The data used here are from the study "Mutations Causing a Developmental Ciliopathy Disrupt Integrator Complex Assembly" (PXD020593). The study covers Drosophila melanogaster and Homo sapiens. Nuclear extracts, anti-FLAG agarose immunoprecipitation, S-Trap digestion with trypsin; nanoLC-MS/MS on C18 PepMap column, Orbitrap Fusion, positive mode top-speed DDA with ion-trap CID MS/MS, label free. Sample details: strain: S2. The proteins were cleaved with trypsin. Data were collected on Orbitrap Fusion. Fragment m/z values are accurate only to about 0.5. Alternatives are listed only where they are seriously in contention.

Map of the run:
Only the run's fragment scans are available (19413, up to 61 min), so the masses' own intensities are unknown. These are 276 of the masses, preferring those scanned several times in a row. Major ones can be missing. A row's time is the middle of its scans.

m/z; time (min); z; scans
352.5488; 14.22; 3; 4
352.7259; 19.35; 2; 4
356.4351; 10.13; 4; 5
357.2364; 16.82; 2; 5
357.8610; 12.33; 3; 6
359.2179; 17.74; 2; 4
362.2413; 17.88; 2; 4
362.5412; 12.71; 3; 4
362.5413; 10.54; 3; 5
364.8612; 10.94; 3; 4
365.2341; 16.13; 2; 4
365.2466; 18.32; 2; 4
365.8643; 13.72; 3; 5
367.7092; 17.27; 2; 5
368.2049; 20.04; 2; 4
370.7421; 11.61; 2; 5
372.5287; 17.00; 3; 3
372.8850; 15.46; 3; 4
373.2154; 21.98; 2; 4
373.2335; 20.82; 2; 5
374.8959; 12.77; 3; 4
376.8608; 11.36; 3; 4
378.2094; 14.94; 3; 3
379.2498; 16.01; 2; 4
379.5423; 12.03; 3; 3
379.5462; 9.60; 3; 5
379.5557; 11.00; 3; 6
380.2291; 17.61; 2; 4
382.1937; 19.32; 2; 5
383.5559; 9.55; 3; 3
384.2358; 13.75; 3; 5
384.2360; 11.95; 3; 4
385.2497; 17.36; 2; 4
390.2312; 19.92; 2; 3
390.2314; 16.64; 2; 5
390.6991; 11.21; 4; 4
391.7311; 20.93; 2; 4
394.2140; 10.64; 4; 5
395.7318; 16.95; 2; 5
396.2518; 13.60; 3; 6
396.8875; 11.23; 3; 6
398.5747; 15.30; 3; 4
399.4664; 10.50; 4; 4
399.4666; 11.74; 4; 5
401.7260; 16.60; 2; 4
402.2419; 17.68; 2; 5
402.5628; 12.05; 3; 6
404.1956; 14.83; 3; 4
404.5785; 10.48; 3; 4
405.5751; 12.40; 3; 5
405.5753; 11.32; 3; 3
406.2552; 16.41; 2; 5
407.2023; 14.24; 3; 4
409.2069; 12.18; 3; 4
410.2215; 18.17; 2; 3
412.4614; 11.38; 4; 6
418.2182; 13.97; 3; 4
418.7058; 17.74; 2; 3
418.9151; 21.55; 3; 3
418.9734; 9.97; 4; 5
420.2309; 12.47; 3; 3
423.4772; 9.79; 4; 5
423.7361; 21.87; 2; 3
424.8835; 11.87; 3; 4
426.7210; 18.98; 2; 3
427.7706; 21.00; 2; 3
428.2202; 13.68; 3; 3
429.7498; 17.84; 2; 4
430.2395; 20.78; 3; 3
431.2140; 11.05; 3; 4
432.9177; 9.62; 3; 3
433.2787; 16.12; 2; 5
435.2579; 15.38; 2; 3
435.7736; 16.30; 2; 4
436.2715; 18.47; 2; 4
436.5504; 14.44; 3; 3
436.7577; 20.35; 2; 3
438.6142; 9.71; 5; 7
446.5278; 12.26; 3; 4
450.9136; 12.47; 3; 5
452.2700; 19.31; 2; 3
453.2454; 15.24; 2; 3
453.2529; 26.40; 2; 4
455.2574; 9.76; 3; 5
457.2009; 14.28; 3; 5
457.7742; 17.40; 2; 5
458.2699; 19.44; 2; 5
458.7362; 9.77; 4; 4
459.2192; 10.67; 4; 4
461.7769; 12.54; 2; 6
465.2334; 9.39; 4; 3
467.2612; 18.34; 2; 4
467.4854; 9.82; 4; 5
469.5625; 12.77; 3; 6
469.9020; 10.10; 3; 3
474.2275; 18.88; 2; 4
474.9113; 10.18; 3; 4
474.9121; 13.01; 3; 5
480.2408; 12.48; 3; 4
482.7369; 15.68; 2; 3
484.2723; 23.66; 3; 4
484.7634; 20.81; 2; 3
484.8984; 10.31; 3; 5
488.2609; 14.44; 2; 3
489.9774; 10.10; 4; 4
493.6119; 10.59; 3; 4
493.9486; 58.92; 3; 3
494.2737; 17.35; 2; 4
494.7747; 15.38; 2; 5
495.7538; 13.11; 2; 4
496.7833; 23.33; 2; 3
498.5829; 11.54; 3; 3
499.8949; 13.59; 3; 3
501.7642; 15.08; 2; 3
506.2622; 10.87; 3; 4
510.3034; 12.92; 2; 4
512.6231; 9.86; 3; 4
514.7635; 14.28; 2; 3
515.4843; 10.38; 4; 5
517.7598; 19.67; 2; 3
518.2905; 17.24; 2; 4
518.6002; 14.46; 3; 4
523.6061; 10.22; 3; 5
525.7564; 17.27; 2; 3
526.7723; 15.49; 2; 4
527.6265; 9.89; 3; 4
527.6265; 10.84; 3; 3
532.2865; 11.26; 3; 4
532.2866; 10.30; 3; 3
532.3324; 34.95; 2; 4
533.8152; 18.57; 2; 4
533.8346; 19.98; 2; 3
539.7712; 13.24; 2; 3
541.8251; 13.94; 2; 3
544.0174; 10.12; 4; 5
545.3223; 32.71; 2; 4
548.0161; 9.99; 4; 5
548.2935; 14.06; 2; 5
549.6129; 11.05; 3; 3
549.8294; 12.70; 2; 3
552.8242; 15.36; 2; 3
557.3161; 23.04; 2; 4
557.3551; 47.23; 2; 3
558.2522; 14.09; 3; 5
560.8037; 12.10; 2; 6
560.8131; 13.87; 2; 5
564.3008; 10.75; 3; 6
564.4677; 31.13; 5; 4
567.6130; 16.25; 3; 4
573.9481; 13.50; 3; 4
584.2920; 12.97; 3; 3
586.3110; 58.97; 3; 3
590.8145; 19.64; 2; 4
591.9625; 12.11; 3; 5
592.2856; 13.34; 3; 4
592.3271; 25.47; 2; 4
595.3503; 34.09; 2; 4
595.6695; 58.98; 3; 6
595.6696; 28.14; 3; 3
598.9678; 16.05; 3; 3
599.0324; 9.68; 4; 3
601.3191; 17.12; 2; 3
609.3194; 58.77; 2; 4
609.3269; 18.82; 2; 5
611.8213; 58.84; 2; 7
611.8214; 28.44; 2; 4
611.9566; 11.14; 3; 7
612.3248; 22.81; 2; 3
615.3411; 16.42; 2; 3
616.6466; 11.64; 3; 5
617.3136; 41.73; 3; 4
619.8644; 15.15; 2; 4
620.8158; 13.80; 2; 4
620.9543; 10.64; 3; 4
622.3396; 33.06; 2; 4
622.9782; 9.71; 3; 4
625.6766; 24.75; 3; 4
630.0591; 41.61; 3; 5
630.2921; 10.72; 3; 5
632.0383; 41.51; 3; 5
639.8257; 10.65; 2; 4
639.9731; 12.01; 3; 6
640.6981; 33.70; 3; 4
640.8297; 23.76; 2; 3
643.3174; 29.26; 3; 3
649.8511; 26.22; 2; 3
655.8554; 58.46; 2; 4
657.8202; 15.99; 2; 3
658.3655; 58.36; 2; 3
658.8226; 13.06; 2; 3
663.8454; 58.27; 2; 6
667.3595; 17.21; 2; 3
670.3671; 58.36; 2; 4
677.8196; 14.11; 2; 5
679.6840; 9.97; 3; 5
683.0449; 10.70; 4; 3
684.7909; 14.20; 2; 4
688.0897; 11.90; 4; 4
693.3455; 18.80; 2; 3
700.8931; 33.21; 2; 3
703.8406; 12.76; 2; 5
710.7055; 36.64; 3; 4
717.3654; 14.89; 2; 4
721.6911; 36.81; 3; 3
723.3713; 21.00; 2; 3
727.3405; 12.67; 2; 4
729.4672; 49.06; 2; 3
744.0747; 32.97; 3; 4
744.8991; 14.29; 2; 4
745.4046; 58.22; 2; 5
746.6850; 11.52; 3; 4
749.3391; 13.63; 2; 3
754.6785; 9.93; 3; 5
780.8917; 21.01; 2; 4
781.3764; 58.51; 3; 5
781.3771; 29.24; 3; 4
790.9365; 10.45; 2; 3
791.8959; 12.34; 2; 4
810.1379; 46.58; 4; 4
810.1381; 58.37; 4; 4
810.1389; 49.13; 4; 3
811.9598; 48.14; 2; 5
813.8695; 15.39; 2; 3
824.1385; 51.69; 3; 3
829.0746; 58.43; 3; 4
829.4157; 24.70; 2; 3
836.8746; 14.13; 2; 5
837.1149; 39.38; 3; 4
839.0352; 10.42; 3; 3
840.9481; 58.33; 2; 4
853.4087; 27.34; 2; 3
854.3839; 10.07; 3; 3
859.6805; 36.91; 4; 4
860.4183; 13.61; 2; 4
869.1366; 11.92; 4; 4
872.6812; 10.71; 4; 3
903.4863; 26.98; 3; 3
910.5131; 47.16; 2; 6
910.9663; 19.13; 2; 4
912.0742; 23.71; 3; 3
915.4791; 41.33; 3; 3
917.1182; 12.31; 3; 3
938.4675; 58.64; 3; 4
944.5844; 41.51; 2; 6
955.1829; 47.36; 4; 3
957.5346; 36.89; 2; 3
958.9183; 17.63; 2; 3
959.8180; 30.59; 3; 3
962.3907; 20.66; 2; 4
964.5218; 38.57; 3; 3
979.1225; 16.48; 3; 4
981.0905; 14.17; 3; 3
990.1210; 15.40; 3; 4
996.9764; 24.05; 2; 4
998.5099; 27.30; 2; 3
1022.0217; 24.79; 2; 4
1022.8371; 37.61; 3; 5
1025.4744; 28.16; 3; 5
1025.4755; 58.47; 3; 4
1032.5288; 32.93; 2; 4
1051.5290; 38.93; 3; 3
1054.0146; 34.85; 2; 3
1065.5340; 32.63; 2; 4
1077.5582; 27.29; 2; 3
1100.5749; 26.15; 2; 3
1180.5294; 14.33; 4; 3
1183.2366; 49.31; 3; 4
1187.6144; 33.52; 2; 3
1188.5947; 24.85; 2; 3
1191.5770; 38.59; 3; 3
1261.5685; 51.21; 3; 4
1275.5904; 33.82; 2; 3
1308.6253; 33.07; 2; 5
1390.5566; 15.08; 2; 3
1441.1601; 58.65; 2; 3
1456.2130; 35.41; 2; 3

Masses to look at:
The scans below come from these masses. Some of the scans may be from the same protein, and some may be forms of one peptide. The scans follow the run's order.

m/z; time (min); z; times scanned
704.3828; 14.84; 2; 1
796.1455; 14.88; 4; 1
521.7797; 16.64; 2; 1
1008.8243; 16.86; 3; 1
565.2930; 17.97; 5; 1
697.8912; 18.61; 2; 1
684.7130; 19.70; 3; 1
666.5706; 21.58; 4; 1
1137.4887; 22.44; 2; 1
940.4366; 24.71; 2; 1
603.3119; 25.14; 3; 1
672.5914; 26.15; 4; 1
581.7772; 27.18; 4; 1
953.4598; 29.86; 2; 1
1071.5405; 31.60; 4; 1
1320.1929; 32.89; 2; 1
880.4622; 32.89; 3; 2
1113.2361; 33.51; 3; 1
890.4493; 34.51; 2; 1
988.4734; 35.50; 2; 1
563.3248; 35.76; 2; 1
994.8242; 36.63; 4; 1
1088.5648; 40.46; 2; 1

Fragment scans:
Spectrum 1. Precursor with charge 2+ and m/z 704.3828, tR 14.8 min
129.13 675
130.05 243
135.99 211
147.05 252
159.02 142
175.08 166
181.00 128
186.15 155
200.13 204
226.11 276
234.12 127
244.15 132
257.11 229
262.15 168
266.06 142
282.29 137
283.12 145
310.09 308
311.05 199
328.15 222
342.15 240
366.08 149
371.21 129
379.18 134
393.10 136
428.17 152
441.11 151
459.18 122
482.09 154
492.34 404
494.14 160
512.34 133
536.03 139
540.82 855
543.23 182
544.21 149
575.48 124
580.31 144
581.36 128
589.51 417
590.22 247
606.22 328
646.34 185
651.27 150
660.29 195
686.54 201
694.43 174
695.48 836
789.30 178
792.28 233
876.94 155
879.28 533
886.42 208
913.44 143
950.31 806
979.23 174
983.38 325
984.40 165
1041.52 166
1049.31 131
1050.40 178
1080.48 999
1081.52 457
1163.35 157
Possible identities:
#1 QAGAPPPTAATLANK [99%]
What each peak is:
129.13	y1-H2O
147.05	y1
200.13	b2
257.11	b3
310.09	b4-H2O
328.15	b4
428.17	y4-NH3
492.34	y10²⁺
494.14	a6
540.82	y11²⁺
695.48	precursor-H2O²⁺
789.30	y8
886.42	y9
983.38	y10
984.40	y10+i
1080.48	y11
1081.52	y11+i

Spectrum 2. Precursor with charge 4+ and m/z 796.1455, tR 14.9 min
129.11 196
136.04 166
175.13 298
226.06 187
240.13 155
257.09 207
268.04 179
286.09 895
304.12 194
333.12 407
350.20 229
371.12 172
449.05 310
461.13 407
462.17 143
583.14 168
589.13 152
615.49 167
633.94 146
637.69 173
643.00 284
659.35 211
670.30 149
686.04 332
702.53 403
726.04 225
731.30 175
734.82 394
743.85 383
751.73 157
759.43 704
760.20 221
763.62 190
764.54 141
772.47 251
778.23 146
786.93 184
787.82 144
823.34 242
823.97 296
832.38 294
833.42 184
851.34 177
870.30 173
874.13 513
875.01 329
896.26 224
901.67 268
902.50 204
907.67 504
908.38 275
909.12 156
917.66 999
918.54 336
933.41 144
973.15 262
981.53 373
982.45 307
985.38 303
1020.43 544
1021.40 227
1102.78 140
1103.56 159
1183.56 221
Possible identities:
#1 FGQQPQYQNQQSTQNSSSYVPNRPIKR isolated at M+1 [98%]
What each peak is:
136.04	Y immonium
175.13	y1
257.09	y4²⁺
333.12	b3
461.13	b4
462.17	b4+i
583.14	y15³⁺
615.49	y10²⁺
686.04	b6
702.53	y12²⁺
759.43	y13²⁺
778.23	y20³⁺
823.34	y14²⁺ or b14-H2O²⁺
874.13	y15²⁺
907.67	y23³⁺
917.66	y16²⁺
933.41	b16²⁺
981.53	y17²⁺
1020.43	b18²⁺
1102.78	y19²⁺

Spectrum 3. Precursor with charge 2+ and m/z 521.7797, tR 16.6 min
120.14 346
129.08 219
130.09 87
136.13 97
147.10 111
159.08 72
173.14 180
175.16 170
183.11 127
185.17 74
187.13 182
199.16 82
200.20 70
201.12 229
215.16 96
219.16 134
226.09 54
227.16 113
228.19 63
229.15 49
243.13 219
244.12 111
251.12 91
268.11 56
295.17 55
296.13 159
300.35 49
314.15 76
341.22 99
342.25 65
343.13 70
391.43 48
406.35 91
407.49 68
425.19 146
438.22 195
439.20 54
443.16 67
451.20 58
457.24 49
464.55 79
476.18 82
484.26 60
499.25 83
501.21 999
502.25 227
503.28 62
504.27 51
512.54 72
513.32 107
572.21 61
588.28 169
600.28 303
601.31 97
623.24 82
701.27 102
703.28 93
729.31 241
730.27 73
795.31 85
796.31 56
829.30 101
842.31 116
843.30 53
Possible identities:
#1 EALEVPSAAR [99%]
What each peak is:
173.14	a2
175.16	y1
183.11	b2-H2O
201.12	b2
251.12	y5²⁺
296.13	b3-H2O
314.15	b3
425.19	b4-H2O
443.16	b4
457.24	y9²⁺
484.26	y5-NH3
501.21	y5
502.25	y5+i
600.28	y6
601.31	y6+i
729.31	y7
730.27	y7+i
842.31	y8
843.30	y8+i

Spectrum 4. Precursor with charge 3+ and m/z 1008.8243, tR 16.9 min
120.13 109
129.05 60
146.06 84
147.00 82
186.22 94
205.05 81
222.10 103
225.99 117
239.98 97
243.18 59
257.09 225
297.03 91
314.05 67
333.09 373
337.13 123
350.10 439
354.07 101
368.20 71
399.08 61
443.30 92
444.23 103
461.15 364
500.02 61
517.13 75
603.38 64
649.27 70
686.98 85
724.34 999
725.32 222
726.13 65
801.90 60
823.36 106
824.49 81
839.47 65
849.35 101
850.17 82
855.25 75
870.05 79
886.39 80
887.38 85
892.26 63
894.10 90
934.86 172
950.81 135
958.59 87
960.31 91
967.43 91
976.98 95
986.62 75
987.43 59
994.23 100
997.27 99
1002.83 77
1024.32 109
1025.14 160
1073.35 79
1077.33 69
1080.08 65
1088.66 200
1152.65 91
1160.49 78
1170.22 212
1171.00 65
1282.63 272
Possible identities:
#1 FGQQPQYQNQQSTQNSSSYVPNRPIK [99%]
What each peak is:
129.05	y1-H2O
147.00	y1
205.05	b2
243.18	y2-NH3
257.09	y4²⁺
314.05	y5²⁺
333.09	b3
461.15	b4
724.34	y6
725.32	y6+i
839.47	y15²⁺
849.35	b7
958.59	y17-H2O²⁺
960.31	b8-NH3
967.43	y17²⁺ or b17-H2O²⁺
986.62	y8
987.43	y8+i
1002.83	precursor-H2O³⁺
1024.32	y18²⁺
1088.66	y19²⁺
1160.49	y10
1170.22	y20²⁺
1282.63	y22²⁺

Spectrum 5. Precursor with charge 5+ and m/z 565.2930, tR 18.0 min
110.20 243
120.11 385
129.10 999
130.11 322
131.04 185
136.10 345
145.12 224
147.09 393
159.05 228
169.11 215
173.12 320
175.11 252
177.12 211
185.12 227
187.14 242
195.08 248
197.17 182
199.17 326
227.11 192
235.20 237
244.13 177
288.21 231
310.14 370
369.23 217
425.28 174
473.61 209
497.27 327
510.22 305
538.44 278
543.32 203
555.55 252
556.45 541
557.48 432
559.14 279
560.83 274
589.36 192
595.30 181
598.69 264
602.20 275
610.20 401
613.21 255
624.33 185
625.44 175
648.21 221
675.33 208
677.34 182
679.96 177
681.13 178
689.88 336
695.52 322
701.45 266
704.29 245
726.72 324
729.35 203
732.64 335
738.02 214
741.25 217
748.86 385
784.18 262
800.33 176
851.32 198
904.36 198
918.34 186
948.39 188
Possible identities:
#1 TAKPVIQDDADGHLIYHTGDILHHR [99%]
What each peak is:
110.20	H immonium
136.10	Y immonium
145.12	a2
173.12	b2
175.11	y1
497.27	b5
543.32	y9²⁺
610.20	b6
675.33	y5
738.02	y12²⁺
948.39	y8

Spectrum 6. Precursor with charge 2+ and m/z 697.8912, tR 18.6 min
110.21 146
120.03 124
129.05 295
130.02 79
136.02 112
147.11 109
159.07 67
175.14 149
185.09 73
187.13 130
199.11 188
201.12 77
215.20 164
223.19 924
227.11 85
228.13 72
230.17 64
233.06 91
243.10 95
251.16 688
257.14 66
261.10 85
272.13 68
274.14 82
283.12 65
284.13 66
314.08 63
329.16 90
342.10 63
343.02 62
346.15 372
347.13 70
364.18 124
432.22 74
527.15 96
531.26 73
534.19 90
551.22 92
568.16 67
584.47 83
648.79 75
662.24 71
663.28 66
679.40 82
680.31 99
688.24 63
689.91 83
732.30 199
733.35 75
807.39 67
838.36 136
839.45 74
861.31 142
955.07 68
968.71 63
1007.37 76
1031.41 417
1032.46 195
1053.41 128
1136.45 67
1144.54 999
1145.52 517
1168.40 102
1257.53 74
Possible identities:
#1 HILGLEGNTSVVR [99%]
What each peak is:
175.14	y1
223.19	a2
233.06	b2-H2O
251.16	b2
257.14	y2-NH3
274.14	y2
329.16	y6-H2O²⁺
346.15	b3-H2O
364.18	b3
534.19	b5
732.30	y7
733.35	y7+i
861.31	y8
1031.41	y10
1032.46	y10+i
1144.54	y11
1145.52	y11+i
1257.53	y12

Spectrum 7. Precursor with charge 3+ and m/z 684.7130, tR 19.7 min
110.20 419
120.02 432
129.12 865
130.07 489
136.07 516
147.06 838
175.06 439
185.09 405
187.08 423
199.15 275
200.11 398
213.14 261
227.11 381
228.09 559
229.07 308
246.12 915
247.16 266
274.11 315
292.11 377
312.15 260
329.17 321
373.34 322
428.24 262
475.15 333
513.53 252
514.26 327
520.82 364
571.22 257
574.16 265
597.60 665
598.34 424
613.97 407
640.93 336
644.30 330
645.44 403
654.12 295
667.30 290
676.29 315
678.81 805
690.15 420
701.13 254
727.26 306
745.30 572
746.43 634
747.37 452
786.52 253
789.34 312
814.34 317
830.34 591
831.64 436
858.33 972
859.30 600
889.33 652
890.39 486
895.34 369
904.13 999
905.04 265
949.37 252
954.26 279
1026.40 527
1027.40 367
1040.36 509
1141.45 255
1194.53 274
Possible identities:
#1 RQPVYTIPAHTNLISDVK [99%]
What each peak is:
136.07	Y immonium
147.06	y1
228.09	y2-H2O
246.12	y2
373.34	b6²⁺
513.53	y9²⁺ or b9²⁺
597.60	y11²⁺
644.30	b5
654.12	y12²⁺
678.81	precursor-H2O³⁺
690.15	b12²⁺
727.26	b6-H2O
745.30	b6
746.43	b13²⁺
786.52	y14²⁺
858.33	b7
859.30	b7+i
889.33	y8
904.13	b16²⁺
1026.40	y9 or b9
1194.53	y11

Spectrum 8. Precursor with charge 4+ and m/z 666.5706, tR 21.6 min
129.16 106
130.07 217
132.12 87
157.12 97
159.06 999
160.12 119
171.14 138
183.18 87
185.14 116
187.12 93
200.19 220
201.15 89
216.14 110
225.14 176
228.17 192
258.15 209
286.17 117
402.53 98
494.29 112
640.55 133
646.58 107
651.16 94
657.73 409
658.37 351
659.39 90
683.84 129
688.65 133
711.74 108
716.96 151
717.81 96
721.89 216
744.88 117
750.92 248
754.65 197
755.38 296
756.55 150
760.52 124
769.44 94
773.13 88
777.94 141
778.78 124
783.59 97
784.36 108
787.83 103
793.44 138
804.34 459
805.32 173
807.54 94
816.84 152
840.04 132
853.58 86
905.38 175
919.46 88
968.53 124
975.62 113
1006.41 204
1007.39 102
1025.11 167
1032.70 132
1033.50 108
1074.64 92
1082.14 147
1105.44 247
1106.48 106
Possible identities: unidentified

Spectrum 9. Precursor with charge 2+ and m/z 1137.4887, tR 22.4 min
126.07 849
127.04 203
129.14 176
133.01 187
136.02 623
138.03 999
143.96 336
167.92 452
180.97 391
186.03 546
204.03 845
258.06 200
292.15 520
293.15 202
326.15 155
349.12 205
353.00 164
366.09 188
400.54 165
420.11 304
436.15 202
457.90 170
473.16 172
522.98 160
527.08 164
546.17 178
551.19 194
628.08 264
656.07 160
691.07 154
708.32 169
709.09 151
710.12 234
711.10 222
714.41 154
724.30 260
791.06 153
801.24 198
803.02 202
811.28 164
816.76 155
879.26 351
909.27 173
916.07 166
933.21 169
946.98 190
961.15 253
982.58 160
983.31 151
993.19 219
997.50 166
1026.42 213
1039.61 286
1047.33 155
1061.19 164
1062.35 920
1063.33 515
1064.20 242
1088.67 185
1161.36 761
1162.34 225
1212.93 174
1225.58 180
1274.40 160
Possible identities:
#1 YQQEC[+57.0215]GSFLVTC[+57.0215]SYDSTTK [99%]
What each peak is:
292.15	b2
349.12	y3
420.11	b3
436.15	y4
551.19	y5
801.24	y7
983.31	b8-NH3
1062.35	y9
1063.33	y9+i
1161.36	y10
1162.34	y10+i
1274.40	y11

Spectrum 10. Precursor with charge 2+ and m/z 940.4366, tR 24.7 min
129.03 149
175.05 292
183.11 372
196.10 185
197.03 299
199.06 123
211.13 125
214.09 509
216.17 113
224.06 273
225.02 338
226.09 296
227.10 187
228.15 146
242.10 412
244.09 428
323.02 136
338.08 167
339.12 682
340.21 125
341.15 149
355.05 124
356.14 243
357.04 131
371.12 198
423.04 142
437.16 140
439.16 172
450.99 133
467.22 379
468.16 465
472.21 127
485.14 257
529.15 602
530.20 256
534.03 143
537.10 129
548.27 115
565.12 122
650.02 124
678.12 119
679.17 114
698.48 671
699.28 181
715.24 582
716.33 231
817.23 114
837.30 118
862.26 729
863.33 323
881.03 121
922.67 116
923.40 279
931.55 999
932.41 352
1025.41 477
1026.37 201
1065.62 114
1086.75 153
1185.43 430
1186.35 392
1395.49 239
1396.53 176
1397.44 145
Possible identities:
#1 QLNEPIC[+57.0215]YFGEGPAER [99%]
What each peak is:
175.05	y1
214.09	a2
224.06	b2-H2O
225.02	b2-NH3
242.10	b2
338.08	b3-H2O
339.12	b3-NH3
356.14	b3
467.22	b4-H2O
468.16	b4-NH3
472.21	y4
485.14	b4
529.15	y5
530.20	y5+i
565.12	b5-NH3
698.48	y12²⁺
715.24	y7
716.33	y7+i
837.30	b7-H2O
862.26	y8
863.33	y8+i
931.55	precursor-H2O²⁺
1025.41	y9
1026.37	y9+i
1185.43	y10
1186.35	y10+i
1395.49	y12
1396.53	y12+i

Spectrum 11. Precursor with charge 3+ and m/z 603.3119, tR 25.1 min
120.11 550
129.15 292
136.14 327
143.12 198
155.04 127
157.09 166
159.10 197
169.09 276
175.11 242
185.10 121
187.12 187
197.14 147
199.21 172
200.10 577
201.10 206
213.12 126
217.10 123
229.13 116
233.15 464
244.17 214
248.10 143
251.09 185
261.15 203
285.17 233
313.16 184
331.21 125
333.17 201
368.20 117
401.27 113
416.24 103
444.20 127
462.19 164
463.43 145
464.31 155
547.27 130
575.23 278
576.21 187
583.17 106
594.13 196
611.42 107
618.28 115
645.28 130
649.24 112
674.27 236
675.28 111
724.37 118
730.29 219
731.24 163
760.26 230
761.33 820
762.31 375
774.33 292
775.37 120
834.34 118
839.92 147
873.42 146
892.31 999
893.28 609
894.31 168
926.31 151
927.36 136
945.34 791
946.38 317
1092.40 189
Possible identities:
#1 SC[+57.0215]LIENFAVGVSMRPK [90%]
What each peak is:
120.11	F immonium
129.15	y1-H2O
244.17	y2
248.10	b2
333.17	a3
618.28	y5
724.37	y13²⁺
873.42	y8

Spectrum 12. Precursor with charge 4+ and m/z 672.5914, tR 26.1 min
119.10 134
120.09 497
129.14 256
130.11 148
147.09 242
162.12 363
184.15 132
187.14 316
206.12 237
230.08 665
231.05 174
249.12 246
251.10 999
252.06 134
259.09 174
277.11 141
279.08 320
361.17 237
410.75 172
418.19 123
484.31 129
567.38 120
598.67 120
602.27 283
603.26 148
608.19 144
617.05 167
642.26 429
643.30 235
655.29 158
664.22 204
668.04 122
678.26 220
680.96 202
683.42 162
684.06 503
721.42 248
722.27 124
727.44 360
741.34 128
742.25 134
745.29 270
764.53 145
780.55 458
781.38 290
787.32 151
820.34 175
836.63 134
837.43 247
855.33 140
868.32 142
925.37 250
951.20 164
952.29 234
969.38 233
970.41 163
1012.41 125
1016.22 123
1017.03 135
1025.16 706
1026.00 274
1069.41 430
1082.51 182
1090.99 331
Possible identities:
#1 MFTQMPSNTHAIVFLNNVSHSALK [99%]
What each peak is:
120.09	F immonium
129.14	y1-H2O
147.09	y1
251.10	a2
279.08	b2
418.19	y4
642.26	y6
643.30	y6+i
684.06	y19³⁺
727.44	y20³⁺
741.34	y7
837.43	y8-H2O
855.33	y8
969.38	y9
970.41	y9+i
1025.16	y19²⁺
1082.51	y10
1090.99	y20²⁺

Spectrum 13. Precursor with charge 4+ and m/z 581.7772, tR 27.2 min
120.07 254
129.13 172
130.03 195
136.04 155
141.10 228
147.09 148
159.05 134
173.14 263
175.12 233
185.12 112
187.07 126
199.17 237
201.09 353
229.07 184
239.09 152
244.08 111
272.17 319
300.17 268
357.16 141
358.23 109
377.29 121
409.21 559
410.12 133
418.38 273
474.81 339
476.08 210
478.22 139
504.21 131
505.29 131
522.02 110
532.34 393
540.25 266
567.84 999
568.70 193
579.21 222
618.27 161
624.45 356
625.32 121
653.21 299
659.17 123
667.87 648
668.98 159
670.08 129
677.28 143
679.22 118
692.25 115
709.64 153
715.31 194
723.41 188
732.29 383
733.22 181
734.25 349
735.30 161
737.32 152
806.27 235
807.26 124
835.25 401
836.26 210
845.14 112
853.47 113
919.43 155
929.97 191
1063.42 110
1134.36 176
Possible identities:
#1 LWGFNNEESIADITGHMPHR [99%]
What each peak is:
120.07	F immonium
159.05	W immonium
175.12	y1
272.17	a2
300.17	b2
357.16	b3
409.21	y3
410.12	y3+i
418.38	y7²⁺
474.81	y8²⁺
504.21	b4
532.34	y9²⁺
540.25	y4
567.84	y10²⁺
618.27	b5
624.45	y11²⁺
667.87	y12²⁺
677.28	y5
715.31	b6-NH3
732.29	b6 or y13²⁺
734.25	y6
735.30	y6+i
835.25	y7
836.26	y7+i
1063.42	y9

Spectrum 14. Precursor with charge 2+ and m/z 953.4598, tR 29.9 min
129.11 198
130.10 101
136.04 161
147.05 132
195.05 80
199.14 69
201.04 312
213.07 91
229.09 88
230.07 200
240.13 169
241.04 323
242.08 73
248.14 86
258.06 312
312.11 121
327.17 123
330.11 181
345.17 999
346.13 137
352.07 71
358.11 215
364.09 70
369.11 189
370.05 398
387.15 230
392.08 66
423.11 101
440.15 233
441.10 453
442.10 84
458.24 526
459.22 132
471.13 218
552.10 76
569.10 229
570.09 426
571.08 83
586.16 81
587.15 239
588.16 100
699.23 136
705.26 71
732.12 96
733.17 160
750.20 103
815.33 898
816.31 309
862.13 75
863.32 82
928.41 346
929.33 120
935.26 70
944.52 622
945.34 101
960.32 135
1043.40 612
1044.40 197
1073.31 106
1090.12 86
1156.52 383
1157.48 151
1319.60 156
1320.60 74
Possible identities:
#1 QEEAEYIDLPMELPTK [99%]
What each peak is:
129.11	y1-H2O
136.04	Y immonium
147.05	y1
230.07	a2 or y2-H2O
240.13	b2-H2O
241.04	b2-NH3
248.14	y2
258.06	b2
327.17	y3-H2O
345.17	y3
369.11	b3-H2O
370.05	b3-NH3
387.15	b3
440.15	b4-H2O
441.10	b4-NH3
442.10	b4-NH3+i
458.24	y4
459.22	y4+i
569.10	b5-H2O
570.09	b5-NH3
571.08	b5-NH3+i
587.15	b5
588.16	b5+i
732.12	b6-H2O
733.17	b6-NH3
750.20	b6
815.33	y7
816.31	y7+i
863.32	b7
928.41	y8
929.33	y8+i
944.52	precursor-H2O²⁺
960.32	b8-H2O
1043.40	y9
1044.40	y9+i
1073.31	b9-H2O
1156.52	y10
1157.48	y10+i
1319.60	y11
1320.60	y11+i

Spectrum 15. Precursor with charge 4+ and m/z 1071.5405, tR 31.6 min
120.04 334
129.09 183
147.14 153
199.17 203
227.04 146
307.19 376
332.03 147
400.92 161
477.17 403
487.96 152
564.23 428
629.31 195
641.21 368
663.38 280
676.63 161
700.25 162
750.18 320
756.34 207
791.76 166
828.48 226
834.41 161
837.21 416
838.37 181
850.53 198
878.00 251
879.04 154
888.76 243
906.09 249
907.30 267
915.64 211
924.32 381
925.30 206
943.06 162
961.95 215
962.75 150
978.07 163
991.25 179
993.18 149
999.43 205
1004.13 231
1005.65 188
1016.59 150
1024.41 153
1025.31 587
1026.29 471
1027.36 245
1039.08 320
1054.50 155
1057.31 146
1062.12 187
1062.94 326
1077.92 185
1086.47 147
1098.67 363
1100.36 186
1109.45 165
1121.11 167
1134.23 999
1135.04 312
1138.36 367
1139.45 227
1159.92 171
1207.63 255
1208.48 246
Possible identities:
#1 KLQSLAPLC[+57.0215]SQVGDTRPVSSAAFSEDSSLLLTSSWSGLC[+57.0215]K [90%]
What each peak is:
120.04	F immonium
147.14	y1
307.19	y2
477.17	y4
564.23	y5
641.21	b6
663.38	b12²⁺
750.18	y6
834.41	b8-NH3 or b24³⁺
837.21	y7
838.37	y7+i
878.00	b16²⁺
907.30	y8-NH3
924.32	y8
925.30	y8+i
1025.31	y9
1026.29	y9+i
1062.94	b20²⁺
1098.67	b21²⁺ or b10
1134.23	b22²⁺
1138.36	y10
1139.45	y10+i
1207.63	b23²⁺ or y23-H2O²⁺

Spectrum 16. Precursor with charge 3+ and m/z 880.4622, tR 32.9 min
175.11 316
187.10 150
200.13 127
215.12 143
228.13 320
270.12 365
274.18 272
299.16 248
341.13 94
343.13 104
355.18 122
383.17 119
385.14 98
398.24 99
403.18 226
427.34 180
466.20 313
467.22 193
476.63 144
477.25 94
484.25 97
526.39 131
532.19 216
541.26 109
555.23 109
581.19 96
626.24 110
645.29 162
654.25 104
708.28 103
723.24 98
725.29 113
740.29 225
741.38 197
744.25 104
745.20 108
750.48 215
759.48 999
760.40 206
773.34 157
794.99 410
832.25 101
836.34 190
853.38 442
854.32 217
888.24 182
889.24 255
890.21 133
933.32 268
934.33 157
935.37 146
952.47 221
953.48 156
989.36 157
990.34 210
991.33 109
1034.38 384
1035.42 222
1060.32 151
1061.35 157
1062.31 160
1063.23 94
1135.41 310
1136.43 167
Possible identities:
#1 VQAVLDNLVVAPGDLTTC[+57.0215]QLEEVR [99%]
What each peak is:
175.11	y1
228.13	b2
274.18	y2
299.16	b3
385.14	y3-H2O
398.24	b4
403.18	y3
532.19	y4
626.24	b6
645.29	y5
740.29	b7
759.48	y13²⁺
773.34	y6
794.99	y14²⁺
836.34	b8-NH3
853.38	b8
854.32	b8+i
933.32	y7
934.33	y7+i
952.47	b9
953.48	b9+i
1034.38	y8
1035.42	y8+i
1135.41	y9
1136.43	y9+i

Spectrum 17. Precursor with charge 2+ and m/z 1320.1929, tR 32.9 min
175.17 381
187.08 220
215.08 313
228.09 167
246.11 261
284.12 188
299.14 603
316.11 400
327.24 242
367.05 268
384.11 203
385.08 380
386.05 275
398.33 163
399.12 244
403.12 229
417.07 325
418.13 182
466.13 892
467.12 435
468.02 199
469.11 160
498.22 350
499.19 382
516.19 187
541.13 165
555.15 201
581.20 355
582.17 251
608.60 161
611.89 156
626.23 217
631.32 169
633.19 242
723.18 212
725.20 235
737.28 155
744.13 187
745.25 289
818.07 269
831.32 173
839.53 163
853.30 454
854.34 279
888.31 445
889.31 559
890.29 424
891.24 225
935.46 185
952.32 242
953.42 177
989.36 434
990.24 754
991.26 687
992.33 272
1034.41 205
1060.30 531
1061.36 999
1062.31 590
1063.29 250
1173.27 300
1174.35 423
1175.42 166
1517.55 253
Same neutral mass as scan 16, in a different charge state and at about the same time. The peaks in common include that scan's b3, b4, b6, b8, b9, y1, y3 and y8.
Possible identities:
#1 VQAVLDNLVVAPGDLTTC[+57.0215]QLEEVR [90%]
What each peak is:
175.17	y1
228.09	b2
299.14	b3
398.33	b4
403.12	y3
626.23	b6
723.18	b7-NH3
853.30	b8
854.34	b8+i
935.46	b9-NH3
952.32	b9
953.42	b9+i
1034.41	y8
1517.55	y13

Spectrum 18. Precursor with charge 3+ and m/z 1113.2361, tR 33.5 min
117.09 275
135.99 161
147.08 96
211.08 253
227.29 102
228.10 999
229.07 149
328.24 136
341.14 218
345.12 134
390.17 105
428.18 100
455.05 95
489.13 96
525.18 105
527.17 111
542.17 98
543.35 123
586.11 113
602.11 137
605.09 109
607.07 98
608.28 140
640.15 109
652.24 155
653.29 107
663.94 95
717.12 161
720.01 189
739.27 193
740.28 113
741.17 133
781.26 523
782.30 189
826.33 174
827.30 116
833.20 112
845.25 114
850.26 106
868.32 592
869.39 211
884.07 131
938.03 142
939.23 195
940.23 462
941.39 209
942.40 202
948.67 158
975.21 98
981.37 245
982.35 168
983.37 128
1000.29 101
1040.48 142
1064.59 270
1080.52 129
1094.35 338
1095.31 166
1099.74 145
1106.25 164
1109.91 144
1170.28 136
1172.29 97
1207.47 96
Possible identities:
#1 VQLSNTLQDVLSIC[+57.0215]QSNDDILLSPGEHTIK [90%]
What each peak is:
147.08	y1
228.10	b2
341.14	b3
428.18	b4
525.18	b5-NH3
542.17	b5
739.27	b7-NH3
740.28	b7-NH3+i
781.26	y7
782.30	y7+i
850.26	b15²⁺ or y8-H2O
868.32	y8
869.39	y8+i
884.07	y16²⁺
981.37	y9
1094.35	y10
1095.31	y10+i
1170.28	y21²⁺ or b21-H2O²⁺
1207.47	y11

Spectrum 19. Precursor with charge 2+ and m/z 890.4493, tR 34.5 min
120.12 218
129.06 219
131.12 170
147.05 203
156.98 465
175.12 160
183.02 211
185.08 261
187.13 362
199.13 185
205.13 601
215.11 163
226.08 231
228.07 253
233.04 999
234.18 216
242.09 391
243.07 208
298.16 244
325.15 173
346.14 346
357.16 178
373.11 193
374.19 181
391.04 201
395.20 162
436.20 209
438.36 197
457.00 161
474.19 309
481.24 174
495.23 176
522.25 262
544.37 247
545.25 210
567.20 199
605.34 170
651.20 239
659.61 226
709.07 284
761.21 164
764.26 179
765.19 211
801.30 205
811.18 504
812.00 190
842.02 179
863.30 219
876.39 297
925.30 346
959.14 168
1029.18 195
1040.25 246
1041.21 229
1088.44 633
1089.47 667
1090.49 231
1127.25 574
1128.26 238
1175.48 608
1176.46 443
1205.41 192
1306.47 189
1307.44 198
Possible identities:
#1 TMLQMSPQVLEMMIK [99%]
What each peak is:
129.06	y1-H2O
147.05	y1
205.13	a2
215.11	b2-H2O
233.04	b2
242.09	y2-H2O
346.14	b3
373.11	y3-H2O
391.04	y3
474.19	b4
522.25	y4
605.34	b5
651.20	y5
764.26	y6
863.30	y7
1088.44	y9
1175.48	y10
1176.46	y10+i
1306.47	y11

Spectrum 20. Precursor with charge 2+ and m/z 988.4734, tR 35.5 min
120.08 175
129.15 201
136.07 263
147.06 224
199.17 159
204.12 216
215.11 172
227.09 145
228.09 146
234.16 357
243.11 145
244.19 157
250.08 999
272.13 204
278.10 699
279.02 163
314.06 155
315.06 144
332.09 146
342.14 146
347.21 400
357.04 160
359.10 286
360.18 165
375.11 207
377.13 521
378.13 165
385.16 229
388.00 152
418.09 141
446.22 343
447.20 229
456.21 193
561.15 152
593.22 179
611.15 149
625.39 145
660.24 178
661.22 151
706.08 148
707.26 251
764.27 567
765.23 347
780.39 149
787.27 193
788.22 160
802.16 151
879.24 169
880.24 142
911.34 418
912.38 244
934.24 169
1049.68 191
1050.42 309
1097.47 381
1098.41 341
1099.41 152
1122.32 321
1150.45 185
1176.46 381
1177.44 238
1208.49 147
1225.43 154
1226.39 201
Possible identities:
#1 NYVDC[+57.0215]VQWFGNFVLSK [99%]
What each peak is:
120.08	F immonium
136.07	Y immonium
147.06	y1
234.16	y2
250.08	a2
278.10	b2
347.21	y3
359.10	b3-H2O
377.13	b3
378.13	b3+i
446.22	y4
456.21	y8²⁺
593.22	y5
707.26	y6
764.27	y7
765.23	y7+i
879.24	b7
911.34	y8
912.38	y8+i
1097.47	y9
1225.43	y10

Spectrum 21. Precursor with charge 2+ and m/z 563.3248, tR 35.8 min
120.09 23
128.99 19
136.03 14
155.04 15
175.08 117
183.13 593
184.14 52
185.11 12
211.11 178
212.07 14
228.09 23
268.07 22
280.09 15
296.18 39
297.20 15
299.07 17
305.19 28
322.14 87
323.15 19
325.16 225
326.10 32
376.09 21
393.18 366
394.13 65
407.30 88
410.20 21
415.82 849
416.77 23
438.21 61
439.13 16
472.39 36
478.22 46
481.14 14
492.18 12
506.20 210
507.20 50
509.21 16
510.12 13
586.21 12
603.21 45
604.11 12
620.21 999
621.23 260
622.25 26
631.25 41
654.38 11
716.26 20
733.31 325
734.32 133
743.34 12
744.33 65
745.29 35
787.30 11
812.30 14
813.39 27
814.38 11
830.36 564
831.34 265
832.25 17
Possible identities:
#1 [-17.0265]-QALPINLAFR [99%]
What each peak is:
120.09	F immonium
175.08	y1
183.13	b2
268.07	a3
296.18	b3
322.14	y2
393.18	y3
394.13	y3+i
415.82	y7²⁺
472.39	y8²⁺
478.22	a5
506.20	y4 or b5
620.21	y5
621.23	y5+i
733.31	y6
734.32	y6+i
813.39	y7-NH3
814.38	y7-NH3+i
830.36	y7
831.34	y7+i

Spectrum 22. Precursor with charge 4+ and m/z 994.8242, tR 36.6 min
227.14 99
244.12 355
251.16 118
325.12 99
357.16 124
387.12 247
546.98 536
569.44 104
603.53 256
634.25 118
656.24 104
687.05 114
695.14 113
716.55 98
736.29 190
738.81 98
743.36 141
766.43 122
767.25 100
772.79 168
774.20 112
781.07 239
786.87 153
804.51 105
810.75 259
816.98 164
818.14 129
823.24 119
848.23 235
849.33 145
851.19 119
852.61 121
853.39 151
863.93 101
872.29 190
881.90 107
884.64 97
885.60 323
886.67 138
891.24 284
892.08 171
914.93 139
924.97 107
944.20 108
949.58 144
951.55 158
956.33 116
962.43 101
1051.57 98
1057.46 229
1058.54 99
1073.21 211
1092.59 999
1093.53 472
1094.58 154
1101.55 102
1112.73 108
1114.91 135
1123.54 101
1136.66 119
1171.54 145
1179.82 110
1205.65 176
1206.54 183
Possible identities: no peptide assigned

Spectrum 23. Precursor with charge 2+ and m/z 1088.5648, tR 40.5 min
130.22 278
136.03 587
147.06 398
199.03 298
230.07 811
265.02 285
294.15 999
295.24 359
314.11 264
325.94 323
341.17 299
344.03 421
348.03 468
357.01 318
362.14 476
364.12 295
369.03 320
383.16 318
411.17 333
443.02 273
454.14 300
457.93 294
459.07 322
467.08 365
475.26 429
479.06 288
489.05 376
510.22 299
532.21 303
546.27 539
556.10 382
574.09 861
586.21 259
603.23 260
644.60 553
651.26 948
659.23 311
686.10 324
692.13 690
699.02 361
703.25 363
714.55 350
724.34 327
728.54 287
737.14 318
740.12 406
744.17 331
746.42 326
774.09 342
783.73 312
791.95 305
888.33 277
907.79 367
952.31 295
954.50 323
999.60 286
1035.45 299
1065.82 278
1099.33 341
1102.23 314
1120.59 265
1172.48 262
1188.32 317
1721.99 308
Possible identities:
#1 YPTIVYGYVEQVIFDELK [90%]
What each peak is:
147.06	y1
344.03	b3-H2O
362.14	b3
475.26	b4
546.27	a5
651.26	y5
692.13	y11²⁺
1120.59	y9

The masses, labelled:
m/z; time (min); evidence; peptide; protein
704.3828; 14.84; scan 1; QAGAPPPTAATLANK; U4-U6-60K
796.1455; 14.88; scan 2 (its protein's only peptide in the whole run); FGQQPQYQNQQSTQNSSSYVPNRPIKR isolated at M+1; gag (rests on one peptide)
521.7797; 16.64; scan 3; EALEVPSAAR; U4-U6-60K
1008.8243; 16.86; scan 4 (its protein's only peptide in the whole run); FGQQPQYQNQQSTQNSSSYVPNRPIK; gag (rests on one peptide)
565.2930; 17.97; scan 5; TAKPVIQDDADGHLIYHTGDILHHR; Doa
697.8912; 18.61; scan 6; HILGLEGNTSVVR; CG5641
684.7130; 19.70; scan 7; RQPVYTIPAHTNLISDVK; U4-U6-60K
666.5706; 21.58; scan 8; unknown; -
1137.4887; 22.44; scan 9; YQQEC[+57.0215]GSFLVTC[+57.0215]SYDSTTK; U4-U6-60K
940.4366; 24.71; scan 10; QLNEPIC[+57.0215]YFGEGPAER; U4-U6-60K
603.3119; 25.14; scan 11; SC[+57.0215]LIENFAVGVSMRPK; nesd
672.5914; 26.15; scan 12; MFTQMPSNTHAIVFLNNVSHSALK; mod(mdg4)
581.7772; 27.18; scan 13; LWGFNNEESIADITGHMPHR; U4-U6-60K
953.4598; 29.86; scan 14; QEEAEYIDLPMELPTK; mod(mdg4)
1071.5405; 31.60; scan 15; KLQSLAPLC[+57.0215]SQVGDTRPVSSAAFSEDSSLLLTSSWSGLC[+57.0215]K; U4-U6-60K
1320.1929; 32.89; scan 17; VQAVLDNLVVAPGDLTTC[+57.0215]QLEEVR; CG5641
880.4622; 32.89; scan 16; VQAVLDNLVVAPGDLTTC[+57.0215]QLEEVR; CG5641
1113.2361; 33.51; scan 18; VQLSNTLQDVLSIC[+57.0215]QSNDDILLSPGEHTIK; nesd
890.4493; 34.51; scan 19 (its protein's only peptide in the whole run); TMLQMSPQVLEMMIK; Nucleoporin NUP42 (Q9I7N2) (rests on one peptide)
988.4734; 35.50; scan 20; NYVDC[+57.0215]VQWFGNFVLSK; esc
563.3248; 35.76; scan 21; [-17.0265]-QALPINLAFR; CG5641
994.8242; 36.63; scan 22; unknown; -
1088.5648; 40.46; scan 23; YPTIVYGYVEQVIFDELK; nesd

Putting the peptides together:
- Scans 1, 3, 7, 9, 10, 13 and 15: 7 peptides of SD09427p (U4-U6-60K, Q9VVI0). These scans cover residues 82-96, 143-158, 228-237, 247-286, 336-355 and 469-505 of its 553 residues.
- Scans 2 and 4: 2 peptides of Retrovirus-related Gag polyprotein from copia-like transposable element 17.6 (gag, P04282). These scans cover residues 316-342 of its 439 residues.
- Scans 6, 16, 17 and 21: 3 peptides of Interleukin enhancer-binding factor 2 homolog (CG5641, Q9VG73). These scans cover residues 81-104, 267-276 and 335-347 of its 396 residues.
- Scans 11, 18 and 23: 3 peptides of Protein nessun dorma (nesd, Q9VIP0). These scans cover residues 68-85, 334-363 and 466-481 of its 602 residues.
- Scans 12 and 14: 2 peptides of Modifier of mdg4 (mod(mdg4), Q86B87). These scans cover residues 60-83 and 298-313 of its 610 residues.